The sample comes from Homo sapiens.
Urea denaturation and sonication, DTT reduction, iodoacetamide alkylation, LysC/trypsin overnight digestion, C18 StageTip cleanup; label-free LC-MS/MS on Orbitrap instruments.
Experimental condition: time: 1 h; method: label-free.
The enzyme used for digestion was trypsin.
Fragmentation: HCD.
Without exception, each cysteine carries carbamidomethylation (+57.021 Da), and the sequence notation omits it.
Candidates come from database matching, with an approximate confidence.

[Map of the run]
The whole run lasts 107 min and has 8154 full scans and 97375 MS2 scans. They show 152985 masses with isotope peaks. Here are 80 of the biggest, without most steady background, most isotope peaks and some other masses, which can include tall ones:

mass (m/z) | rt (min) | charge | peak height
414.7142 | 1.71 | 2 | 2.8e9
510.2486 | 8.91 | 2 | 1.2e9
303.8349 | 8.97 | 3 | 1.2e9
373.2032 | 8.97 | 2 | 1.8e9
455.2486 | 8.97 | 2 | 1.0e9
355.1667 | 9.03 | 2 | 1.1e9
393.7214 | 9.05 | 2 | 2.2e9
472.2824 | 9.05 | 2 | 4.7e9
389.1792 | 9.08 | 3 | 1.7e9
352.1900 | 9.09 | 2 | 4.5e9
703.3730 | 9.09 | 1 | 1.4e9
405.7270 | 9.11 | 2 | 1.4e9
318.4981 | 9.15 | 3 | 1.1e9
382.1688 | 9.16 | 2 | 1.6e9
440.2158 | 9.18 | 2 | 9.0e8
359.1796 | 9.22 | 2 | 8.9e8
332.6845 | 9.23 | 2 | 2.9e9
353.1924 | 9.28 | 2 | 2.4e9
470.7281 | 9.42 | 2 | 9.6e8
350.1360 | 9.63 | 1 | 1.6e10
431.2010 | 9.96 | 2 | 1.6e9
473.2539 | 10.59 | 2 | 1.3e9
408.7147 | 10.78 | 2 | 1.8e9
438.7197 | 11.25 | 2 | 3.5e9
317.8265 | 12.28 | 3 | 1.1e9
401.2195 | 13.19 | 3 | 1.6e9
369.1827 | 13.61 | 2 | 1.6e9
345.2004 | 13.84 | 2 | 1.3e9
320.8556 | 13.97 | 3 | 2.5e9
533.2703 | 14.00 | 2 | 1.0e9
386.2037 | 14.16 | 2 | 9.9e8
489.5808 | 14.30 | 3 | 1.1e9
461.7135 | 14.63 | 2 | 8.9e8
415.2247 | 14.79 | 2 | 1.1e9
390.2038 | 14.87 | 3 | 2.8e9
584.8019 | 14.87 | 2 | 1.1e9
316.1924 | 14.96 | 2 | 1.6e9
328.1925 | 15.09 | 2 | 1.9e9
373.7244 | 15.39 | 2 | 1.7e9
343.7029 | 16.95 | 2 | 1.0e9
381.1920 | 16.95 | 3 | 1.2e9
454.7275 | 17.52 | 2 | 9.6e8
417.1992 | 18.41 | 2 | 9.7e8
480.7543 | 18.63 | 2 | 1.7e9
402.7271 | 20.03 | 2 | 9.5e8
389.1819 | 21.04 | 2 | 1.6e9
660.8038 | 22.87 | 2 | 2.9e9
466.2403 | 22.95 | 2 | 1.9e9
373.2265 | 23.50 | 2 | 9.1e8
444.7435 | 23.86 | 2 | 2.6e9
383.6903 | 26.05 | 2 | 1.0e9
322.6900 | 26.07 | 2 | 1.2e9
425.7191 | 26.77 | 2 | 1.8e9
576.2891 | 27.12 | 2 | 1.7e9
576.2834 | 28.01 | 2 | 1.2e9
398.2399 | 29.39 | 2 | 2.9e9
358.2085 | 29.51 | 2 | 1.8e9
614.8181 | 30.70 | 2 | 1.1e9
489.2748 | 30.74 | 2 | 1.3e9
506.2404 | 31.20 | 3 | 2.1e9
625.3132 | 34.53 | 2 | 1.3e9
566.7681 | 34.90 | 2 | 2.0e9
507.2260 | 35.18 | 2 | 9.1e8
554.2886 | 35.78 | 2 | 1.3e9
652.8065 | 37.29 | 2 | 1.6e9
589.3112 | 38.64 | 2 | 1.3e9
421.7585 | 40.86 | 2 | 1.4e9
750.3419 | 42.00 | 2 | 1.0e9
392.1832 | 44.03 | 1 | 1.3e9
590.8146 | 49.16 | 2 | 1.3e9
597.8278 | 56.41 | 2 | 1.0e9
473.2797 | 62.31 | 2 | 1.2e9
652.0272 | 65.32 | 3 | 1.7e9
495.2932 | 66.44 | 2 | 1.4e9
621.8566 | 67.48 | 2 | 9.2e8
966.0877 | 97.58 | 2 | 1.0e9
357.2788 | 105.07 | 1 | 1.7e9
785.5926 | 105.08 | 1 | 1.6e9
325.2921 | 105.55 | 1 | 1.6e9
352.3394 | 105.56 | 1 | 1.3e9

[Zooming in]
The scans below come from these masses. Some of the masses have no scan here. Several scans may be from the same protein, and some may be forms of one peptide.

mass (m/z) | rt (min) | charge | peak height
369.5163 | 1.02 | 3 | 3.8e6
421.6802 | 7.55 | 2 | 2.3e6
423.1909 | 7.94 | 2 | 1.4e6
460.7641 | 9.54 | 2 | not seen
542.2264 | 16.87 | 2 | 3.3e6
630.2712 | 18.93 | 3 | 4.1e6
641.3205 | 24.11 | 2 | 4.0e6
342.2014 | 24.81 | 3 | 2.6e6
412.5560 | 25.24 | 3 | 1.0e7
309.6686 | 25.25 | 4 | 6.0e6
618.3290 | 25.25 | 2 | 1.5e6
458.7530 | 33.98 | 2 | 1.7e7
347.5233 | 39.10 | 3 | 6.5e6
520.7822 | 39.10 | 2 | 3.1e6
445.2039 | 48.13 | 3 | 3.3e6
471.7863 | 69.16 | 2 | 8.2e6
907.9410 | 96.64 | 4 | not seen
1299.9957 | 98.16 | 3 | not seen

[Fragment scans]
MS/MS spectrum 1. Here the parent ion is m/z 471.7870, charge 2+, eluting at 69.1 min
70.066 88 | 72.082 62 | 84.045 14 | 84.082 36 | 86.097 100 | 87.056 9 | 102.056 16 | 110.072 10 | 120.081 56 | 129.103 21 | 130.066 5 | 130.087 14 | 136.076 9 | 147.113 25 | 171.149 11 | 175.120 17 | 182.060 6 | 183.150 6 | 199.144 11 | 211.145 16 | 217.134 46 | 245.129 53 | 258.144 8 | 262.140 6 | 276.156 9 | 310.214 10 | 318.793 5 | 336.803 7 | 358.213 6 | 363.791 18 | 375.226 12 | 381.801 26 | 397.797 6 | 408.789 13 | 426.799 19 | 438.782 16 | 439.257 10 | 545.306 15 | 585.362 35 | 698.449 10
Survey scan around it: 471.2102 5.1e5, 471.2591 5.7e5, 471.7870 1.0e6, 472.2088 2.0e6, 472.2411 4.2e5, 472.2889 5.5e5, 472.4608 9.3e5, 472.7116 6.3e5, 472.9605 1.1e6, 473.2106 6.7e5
First choice: PFIPLVEK (prob. 98%)
Assigned peaks: 70.066 (immonium P) | 72.082 (immonium V) | 84.045 (immonium E-H2O) | 84.082 (immonium K-NH3) | 86.097 (immonium L/I) | 102.056 (immonium E) | 120.081 (immonium F) | 129.103 (y1-H2O) | 130.087 (y1-NH3) | 147.113 (y1) | 183.150 (int(IP-CO)) | 211.145 (int(IP)) | 217.134 (a2) | 245.129 (b2) | 258.144 (y2-H2O) | 276.156 (y2) | 310.214 (int(PLV)) | 358.213 (b3) | 375.226 (y3) | 439.257 (int(PLVE)) | 585.362 (y5) | 698.449 (y6)

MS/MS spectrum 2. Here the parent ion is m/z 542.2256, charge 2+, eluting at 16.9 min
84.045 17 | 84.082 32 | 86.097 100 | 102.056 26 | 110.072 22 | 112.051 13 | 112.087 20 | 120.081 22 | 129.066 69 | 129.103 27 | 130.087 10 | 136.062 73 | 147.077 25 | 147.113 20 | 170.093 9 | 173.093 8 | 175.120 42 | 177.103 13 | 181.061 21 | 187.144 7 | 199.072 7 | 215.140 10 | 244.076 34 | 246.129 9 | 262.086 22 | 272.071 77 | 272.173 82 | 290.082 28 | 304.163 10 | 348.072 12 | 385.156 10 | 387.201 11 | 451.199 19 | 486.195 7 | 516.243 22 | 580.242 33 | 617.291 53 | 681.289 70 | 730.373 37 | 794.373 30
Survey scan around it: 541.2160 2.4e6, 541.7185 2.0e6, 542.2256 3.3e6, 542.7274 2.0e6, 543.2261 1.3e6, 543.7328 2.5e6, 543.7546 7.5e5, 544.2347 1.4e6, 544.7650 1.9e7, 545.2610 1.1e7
First choice: ECLTEM[Oxidation]ER (prob. 99%)
Assigned peaks: 84.045 (immonium E-H2O) | 86.097 (immonium L/I) | 102.056 (a1) | 112.087 (immonium R-NH3) | 175.120 (y1) | 187.144 (int(LT-CO)) | 215.140 (int(LT)) | 262.086 (a2) | 272.071 (b2-H2O) | 290.082 (b2) | 304.163 (y2) | 385.156 (b3-H2O) | 387.201 (y3-CH4SO) | 451.199 (y3) | 516.243 (y4-CH4SO) | 580.242 (y4) | 617.291 (y5-CH4SO) | 681.289 (y5) | 730.373 (y6-CH4SO) | 794.373 (y6)

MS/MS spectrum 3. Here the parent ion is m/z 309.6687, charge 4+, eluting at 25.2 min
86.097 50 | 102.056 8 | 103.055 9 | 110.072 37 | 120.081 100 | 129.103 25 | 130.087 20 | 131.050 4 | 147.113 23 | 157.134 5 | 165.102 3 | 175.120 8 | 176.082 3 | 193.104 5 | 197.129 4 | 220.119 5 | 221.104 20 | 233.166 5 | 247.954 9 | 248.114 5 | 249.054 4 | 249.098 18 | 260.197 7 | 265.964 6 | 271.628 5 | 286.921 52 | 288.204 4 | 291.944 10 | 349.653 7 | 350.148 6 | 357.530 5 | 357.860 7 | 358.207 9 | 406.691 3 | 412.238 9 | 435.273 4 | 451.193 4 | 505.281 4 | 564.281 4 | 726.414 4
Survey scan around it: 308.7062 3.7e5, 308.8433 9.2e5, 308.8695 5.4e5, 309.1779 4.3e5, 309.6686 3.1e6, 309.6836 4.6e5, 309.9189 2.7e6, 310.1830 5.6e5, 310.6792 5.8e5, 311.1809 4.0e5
First choice: FQHPSHELLK (prob. 90%)
Assigned peaks: 86.097 (immonium L/I) | 102.056 (immonium E) | 110.072 (immonium H) | 120.081 (immonium F) | 129.103 (y1-H2O) | 130.087 (y1-NH3) | 147.113 (y1) | 260.197 (y2) | 412.238 (y7^2) | 451.193 (int(PSHE)) | 564.281 (int(PSHEL)) | 726.414 (y6)

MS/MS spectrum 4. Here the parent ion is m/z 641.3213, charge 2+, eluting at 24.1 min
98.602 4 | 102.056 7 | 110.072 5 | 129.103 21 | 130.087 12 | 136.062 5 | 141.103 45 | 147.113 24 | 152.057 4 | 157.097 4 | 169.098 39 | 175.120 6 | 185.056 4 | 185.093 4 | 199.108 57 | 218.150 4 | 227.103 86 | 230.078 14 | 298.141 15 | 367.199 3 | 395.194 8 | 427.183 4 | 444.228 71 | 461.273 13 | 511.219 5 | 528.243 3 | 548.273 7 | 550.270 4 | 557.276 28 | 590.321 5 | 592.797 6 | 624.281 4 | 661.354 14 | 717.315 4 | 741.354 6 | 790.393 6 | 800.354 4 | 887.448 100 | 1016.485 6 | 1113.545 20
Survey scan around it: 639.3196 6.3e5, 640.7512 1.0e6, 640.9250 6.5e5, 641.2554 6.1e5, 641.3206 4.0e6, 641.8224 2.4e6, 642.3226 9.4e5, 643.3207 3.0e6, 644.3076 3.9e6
First choice: PAPEPEAEGSAVK (prob. 99%)
Assigned peaks: 102.056 (immonium E) | 129.103 (y1-H2O) | 130.087 (y1-NH3) | 141.103 (a2) | 147.113 (y1) | 169.098 (b2) | 199.108 (int(PE-CO)) | 227.103 (int(PE)) | 298.141 (int(APE)) | 367.199 (a4) | 395.194 (b4) | 427.183 (int(EPEA)) | 444.228 (y9^2) | 461.273 (y5) | 548.273 (y11-H2O^2) | 557.276 (y11^2) | 590.321 (y6) | 592.797 (y12^2) | 661.354 (y7) | 790.393 (y8) | 887.448 (y9) | 1016.485 (y10) | 1113.545 (y11)

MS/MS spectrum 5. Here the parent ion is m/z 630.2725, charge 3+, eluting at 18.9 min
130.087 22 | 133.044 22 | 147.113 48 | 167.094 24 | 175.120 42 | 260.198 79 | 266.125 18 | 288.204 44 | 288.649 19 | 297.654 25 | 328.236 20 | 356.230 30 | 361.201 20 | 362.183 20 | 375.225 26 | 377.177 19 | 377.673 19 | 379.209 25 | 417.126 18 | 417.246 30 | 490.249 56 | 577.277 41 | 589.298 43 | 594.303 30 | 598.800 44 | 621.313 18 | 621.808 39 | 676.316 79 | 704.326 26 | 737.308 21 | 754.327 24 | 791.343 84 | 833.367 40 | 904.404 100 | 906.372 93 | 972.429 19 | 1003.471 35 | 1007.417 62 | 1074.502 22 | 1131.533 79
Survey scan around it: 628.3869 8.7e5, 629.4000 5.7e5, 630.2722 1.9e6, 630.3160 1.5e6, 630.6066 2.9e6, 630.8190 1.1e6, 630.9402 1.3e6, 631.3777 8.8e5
First choice: QLHQSCQTDDGEDDLK (prob. 99%)
Assigned peaks: 130.087 (y1-NH3) | 133.044 (immonium C(cam)) | 147.113 (y1) | 260.198 (y2) | 266.125 (int(HQ)) | 288.649 (b5-H2O^2) | 297.654 (b5^2) | 361.201 (b3-H2O) | 362.183 (b3-NH3) | 375.225 (y3) | 377.673 (b6^2) | 379.209 (b3) | 417.126 (int(DDGE)) | 490.249 (y4) | 577.277 (b5-NH3) | 594.303 (b5) | 676.316 (y6) | 737.308 (b6-NH3) | 754.327 (b6) | 791.343 (y7) | 906.372 (y8) | 1007.417 (y9)

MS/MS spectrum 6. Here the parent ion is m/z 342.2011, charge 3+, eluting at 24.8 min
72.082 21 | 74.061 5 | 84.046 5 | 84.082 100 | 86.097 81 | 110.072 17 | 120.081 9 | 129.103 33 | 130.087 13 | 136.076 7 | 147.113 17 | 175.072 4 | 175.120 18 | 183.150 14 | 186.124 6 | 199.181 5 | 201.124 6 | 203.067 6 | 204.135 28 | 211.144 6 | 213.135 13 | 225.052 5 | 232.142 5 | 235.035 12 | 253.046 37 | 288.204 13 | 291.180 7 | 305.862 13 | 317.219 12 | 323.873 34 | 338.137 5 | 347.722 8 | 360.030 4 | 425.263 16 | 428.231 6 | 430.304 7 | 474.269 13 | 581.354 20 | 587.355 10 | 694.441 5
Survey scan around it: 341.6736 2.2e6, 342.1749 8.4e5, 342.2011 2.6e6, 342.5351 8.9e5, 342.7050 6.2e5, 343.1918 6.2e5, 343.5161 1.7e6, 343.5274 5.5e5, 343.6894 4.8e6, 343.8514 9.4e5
First choice: KSDLGVHLR (prob. 99%)
Assigned peaks: 72.082 (immonium V) | 84.082 (immonium K-NH3) | 86.097 (immonium L/I) | 110.072 (immonium H) | 175.120 (y1) | 213.135 (y3^2) | 288.204 (y2) | 291.180 (y5^2) | 347.722 (y6^2) | 425.263 (y3) | 581.354 (y5) | 694.441 (y6)

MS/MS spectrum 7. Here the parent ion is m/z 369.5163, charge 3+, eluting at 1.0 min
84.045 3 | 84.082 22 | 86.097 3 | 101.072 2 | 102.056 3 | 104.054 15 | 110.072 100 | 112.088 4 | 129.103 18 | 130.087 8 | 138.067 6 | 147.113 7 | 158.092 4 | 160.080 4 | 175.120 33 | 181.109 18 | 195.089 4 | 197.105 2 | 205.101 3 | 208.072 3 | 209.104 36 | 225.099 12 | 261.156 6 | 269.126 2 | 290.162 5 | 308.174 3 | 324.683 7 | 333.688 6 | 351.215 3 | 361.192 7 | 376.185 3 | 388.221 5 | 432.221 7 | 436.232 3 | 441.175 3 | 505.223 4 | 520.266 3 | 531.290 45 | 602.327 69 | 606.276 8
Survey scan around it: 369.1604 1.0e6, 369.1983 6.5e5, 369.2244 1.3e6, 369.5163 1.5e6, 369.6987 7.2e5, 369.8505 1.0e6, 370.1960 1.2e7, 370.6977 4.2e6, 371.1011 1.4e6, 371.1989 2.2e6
First choice: SHTDERPHK (prob. 90%)
Assigned peaks: 84.045 (immonium E-H2O) | 84.082 (immonium K-NH3) | 102.056 (immonium E) | 110.072 (immonium H) | 112.088 (immonium R-NH3) | 129.103 (y1-H2O) | 130.087 (y1-NH3) | 147.113 (y1) | 197.105 (a2) | 225.099 (b2) | 324.683 (y5-H2O^2) | 333.688 (y5^2) | 441.175 (b4) | 520.266 (int(ERPH))

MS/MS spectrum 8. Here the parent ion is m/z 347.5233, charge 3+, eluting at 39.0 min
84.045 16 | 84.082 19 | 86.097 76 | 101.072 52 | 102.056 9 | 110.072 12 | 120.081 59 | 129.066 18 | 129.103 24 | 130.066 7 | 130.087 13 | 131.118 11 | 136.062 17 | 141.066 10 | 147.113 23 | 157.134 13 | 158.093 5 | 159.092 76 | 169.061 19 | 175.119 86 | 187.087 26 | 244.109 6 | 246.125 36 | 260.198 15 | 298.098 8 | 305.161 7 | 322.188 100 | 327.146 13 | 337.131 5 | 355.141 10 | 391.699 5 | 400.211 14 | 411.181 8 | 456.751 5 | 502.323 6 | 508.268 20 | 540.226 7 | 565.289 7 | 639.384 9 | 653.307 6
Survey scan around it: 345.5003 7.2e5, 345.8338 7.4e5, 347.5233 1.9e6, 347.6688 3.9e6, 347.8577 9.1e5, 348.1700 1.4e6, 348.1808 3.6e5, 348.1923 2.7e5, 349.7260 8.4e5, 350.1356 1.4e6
First choice: GALCHLELK (prob. 99%)
Assigned peaks: 84.045 (immonium E-H2O) | 84.082 (immonium K-NH3) | 86.097 (immonium L/I) | 101.072 (a2) | 102.056 (immonium E) | 110.072 (immonium H) | 129.066 (b2) | 129.103 (y1-H2O) | 130.087 (y1-NH3) | 147.113 (y1) | 260.198 (y2) | 391.699 (y6-NH3^2) | 400.211 (y6^2) | 411.181 (int(LCH)) | 456.751 (y7^2) | 502.323 (y4) | 540.226 (int(CHLE)) | 639.384 (y5)

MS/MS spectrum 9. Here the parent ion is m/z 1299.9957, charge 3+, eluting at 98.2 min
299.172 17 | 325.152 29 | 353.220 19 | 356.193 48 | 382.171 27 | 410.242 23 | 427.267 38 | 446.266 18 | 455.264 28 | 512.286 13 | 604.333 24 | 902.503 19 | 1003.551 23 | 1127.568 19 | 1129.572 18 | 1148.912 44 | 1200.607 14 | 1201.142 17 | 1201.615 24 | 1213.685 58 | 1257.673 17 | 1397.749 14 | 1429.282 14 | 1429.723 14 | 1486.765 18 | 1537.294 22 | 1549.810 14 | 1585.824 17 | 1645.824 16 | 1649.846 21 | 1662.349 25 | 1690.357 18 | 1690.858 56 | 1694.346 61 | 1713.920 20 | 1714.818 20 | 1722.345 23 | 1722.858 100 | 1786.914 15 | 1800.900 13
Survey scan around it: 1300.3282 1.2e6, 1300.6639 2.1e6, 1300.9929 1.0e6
First choice: GLQGVGPGCTDETLLSAIASALHTSTM[Oxidation]PITGQLSAAVEK (prob. 90%)
Assigned peaks: 299.172 (b3) | 356.193 (b4) | 427.267 (a5) | 446.266 (y4) | 455.264 (b5) | 512.286 (b6) | 604.333 (y6) | 902.503 (y9) | 1003.551 (y10) | 1200.607 (y36^3) | 1213.685 (y12) | 1649.846 (y16) | 1690.357 (y34-CH4SO^2) | 1690.858 (y34-CH4SO^2+i) | 1722.345 (y34^2) | 1786.914 (y17)

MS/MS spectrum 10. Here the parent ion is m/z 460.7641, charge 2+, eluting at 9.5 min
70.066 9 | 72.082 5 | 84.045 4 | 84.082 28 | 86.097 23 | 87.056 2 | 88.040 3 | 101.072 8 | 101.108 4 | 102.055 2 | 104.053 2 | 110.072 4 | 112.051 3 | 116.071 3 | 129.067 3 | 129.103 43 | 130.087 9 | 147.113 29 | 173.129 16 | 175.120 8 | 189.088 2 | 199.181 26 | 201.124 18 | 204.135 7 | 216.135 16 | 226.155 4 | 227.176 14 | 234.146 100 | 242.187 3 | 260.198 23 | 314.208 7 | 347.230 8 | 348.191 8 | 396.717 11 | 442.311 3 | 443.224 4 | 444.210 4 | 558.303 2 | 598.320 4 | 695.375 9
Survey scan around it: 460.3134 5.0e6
First choice: KPPPAPEGK (prob. 99%)
Assigned peaks: 70.066 (immonium P) | 84.045 (immonium E-H2O) | 84.082 (immonium K-NH3) | 101.108 (a1) | 102.055 (immonium E) | 129.103 (y1-H2O) | 130.087 (y1-NH3) | 147.113 (y1) | 204.135 (y2) | 226.155 (b2) | 348.191 (y7^2) | 396.717 (y8^2) | 598.320 (y6) | 695.375 (y7)

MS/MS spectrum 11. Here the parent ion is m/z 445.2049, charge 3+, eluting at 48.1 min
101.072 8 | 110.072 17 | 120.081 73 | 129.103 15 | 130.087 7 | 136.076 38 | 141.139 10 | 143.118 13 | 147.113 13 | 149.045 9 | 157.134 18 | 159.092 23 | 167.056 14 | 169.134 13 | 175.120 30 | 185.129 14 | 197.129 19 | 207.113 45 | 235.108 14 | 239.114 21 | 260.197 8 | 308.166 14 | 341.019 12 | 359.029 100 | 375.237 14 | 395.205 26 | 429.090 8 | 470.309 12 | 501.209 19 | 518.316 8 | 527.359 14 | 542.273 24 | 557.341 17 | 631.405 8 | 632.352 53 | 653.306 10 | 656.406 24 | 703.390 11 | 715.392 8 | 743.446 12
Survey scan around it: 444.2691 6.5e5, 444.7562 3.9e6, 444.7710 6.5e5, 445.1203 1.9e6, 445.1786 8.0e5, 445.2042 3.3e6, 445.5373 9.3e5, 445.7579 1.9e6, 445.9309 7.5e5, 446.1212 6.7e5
First choice: THFDYQFGYR (prob. 99%)
Assigned peaks: 101.072 (immonium Q) | 110.072 (immonium H) | 120.081 (immonium F) | 136.076 (immonium Y) | 175.120 (y1) | 239.114 (b2) | 395.205 (y3) | 501.209 (b4) | 542.273 (y4) | 653.306 (y5-NH3)

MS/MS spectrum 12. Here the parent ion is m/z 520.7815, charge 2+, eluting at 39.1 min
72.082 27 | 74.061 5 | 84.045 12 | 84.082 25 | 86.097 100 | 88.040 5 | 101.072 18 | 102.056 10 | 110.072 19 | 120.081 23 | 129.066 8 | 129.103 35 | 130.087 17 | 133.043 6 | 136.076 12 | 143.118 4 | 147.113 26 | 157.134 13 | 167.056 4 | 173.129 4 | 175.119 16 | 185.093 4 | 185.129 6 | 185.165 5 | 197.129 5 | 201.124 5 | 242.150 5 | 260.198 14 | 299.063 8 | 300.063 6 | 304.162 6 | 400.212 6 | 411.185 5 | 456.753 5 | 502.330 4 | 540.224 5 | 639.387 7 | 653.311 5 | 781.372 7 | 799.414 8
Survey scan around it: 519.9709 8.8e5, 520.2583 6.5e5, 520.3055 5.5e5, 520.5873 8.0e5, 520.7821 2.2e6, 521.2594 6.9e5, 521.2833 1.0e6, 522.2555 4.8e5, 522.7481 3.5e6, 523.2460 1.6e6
The same neutral mass as scan 8, in a different charge state and at about the same time. Shared peaks include that scan's b2, y1, y2, y4, y5, y6^2 and y7^2.
First choice: GALCHLELK (prob. 99%)
Assigned peaks: 84.045 (immonium E-H2O) | 84.082 (immonium K-NH3) | 86.097 (immonium L/I) | 101.072 (a2) | 102.056 (immonium E) | 110.072 (immonium H) | 129.066 (b2) | 129.103 (y1-H2O) | 130.087 (y1-NH3) | 133.043 (immonium C(cam)) | 147.113 (y1) | 157.134 (int(AL-CO)) | 185.129 (int(AL)) | 242.150 (b3) | 260.198 (y2) | 400.212 (y6^2) | 411.185 (int(LCH)) | 456.753 (y7^2) | 502.330 (y4) | 540.224 (int(CHLE)) | 639.387 (y5) | 781.372 (b7) | 799.414 (y6)

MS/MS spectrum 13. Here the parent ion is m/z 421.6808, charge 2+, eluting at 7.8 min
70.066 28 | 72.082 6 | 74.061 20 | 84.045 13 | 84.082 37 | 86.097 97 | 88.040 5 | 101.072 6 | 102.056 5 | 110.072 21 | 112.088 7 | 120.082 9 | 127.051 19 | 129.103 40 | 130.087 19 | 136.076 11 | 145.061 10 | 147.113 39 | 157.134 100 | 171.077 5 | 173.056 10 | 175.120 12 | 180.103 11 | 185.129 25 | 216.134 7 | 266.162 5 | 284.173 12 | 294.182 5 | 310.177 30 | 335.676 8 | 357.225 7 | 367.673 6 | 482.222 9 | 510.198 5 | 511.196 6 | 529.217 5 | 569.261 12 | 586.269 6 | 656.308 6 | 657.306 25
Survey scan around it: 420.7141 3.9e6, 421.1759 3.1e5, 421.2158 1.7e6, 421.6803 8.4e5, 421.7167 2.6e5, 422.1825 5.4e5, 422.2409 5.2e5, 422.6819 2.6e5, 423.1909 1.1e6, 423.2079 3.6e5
First choice: GDTSGDYK (prob. 99%)
Assigned peaks: 74.061 (immonium T) | 84.082 (immonium K-NH3) | 88.040 (immonium D) | 129.103 (y1-H2O) | 130.087 (y1-NH3) | 136.076 (immonium Y) | 145.061 (a2) | 147.113 (y1) | 173.056 (b2) | 310.177 (y2) | 482.222 (y4) | 569.261 (y5)

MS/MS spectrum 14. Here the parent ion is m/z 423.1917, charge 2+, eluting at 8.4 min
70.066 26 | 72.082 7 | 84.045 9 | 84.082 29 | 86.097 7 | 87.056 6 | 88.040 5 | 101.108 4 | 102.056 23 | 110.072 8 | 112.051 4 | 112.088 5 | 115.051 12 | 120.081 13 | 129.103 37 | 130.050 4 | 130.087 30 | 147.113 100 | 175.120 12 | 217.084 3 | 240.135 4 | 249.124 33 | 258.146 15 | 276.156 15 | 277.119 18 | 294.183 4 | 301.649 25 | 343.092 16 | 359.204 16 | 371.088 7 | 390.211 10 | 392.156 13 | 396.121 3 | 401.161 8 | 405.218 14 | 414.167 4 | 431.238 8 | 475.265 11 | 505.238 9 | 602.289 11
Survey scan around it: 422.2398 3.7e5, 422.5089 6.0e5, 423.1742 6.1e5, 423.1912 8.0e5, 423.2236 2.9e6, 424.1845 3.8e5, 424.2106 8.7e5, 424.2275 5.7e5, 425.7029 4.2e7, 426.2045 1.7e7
First choice: GGEPDGSAR (prob. 99%)
Assigned peaks: 70.066 (immonium P) | 84.045 (immonium E-H2O) | 87.056 (a2) | 88.040 (immonium D) | 102.056 (immonium E) | 112.088 (immonium R-NH3) | 115.051 (b2) | 175.120 (y1) | 301.649 (y6^2) | 390.211 (y4) | 505.238 (y5) | 602.289 (y6)

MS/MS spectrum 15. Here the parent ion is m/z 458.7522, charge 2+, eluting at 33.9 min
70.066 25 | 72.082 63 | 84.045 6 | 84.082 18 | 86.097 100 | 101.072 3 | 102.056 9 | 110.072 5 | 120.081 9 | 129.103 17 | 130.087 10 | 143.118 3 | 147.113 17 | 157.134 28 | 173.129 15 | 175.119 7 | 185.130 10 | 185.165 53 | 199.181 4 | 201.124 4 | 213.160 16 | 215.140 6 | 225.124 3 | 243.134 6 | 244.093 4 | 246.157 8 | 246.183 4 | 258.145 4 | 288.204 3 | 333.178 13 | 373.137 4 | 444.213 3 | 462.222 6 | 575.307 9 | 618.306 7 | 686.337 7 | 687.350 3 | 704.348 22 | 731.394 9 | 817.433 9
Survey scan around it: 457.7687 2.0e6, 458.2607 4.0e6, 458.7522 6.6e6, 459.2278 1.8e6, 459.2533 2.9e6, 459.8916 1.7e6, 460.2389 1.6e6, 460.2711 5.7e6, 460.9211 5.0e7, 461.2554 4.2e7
First choice: VLELEGEK (prob. 99%)
Assigned peaks: 72.082 (immonium V) | 84.045 (immonium E-H2O) | 84.082 (immonium K-NH3) | 86.097 (immonium L/I) | 102.056 (immonium E) | 129.103 (y1-H2O) | 130.087 (y1-NH3) | 147.113 (y1) | 185.165 (a2) | 213.160 (b2) | 215.140 (int(LE-CO)) | 225.124 (int(LE-H2O)) | 243.134 (int(LE)) | 258.145 (y2-H2O) | 333.178 (y3) | 444.213 (y4-H2O) | 462.222 (y4) | 575.307 (y5) | 686.337 (y6-H2O) | 704.348 (y6) | 817.433 (y7)

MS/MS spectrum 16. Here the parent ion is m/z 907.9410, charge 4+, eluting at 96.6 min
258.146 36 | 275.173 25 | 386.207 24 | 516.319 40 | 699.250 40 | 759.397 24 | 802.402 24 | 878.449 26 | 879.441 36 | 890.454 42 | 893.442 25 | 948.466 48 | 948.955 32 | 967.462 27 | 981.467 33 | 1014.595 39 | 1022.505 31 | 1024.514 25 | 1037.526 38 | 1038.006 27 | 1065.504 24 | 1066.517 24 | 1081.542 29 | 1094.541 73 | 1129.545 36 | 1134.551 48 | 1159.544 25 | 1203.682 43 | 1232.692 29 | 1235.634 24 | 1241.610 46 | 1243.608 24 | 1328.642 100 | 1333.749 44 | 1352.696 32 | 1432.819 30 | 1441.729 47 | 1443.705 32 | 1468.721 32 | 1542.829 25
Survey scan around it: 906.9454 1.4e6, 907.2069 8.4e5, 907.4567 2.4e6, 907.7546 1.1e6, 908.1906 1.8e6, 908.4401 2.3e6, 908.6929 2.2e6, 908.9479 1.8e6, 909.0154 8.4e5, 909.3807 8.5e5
First choice: VQGSCEGAHPHLLLSFPYGHLSFGFMQDLQQK (prob. 90%)
Assigned peaks: 258.146 (y2-NH3) | 275.173 (y2) | 386.207 (y3-NH3) | 516.319 (y4) | 759.397 (y6) | 890.454 (y7) | 948.466 (y16^2) | 1037.526 (y8) | 1065.504 (y18^2) | 1094.541 (y9) | 1134.551 (y30^3) | 1241.610 (y10) | 1328.642 (y11) | 1441.729 (y12)

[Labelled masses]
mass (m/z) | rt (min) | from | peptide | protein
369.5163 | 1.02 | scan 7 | SHTDERPHK | CTCF
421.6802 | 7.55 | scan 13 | GDTSGDYK | ANXA5
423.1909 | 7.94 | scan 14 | GGEPDGSAR | LARP1
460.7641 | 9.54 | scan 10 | KPPPAPEGK | LARP1
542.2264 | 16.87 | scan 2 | ECLTEM[Oxidation]ER | GID8
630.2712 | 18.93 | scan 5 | QLHQSCQTDDGEDDLK | COPS2
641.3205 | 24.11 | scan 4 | PAPEPEAEGSAVK | MEF2D
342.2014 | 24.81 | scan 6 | KSDLGVHLR | CTCF
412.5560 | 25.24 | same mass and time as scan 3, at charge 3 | FQHPSHELLK | LARP1 (or a close relative)
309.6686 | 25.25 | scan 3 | FQHPSHELLK | LARP1 (or a close relative)
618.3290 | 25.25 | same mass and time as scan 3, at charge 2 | FQHPSHELLK | LARP1 (or a close relative)
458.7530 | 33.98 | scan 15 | VLELEGEK | COPS2
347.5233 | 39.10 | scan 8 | GALCHLELK | TTC4
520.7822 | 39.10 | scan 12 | GALCHLELK | TTC4
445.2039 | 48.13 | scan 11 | THFDYQFGYR | LARP1
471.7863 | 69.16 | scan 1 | PFIPLVEK | ARMT1
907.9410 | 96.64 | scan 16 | VQGSCEGAHPHLLLSFPYGHLSFGFMQDLQQK | CD68
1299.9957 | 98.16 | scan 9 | GLQGVGPGCTDETLLSAIASALHTSTM[Oxidation]PITGQLSAAVEK | MBD3

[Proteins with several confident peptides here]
- Scans 3, 10, 11 and 14: 4 peptides of La-related protein 1 (LARP1, Q6PKG0). These scans cover residues 28-36, 46-54, 357-366 and 872-881 of its 1096 residues. 1 of the peptides could also come from a close relative.
- Scans 5 and 15: 2 peptides of COP9 signalosome complex subunit 2 (COPS2, P61201). These scans cover residues 57-64 and 174-189 of its 443 residues.
- Scans 6 and 7: 2 peptides of Transcriptional repressor CTCF (CTCF, P49711). These scans cover residues 287-295 and 449-457 of its 727 residues.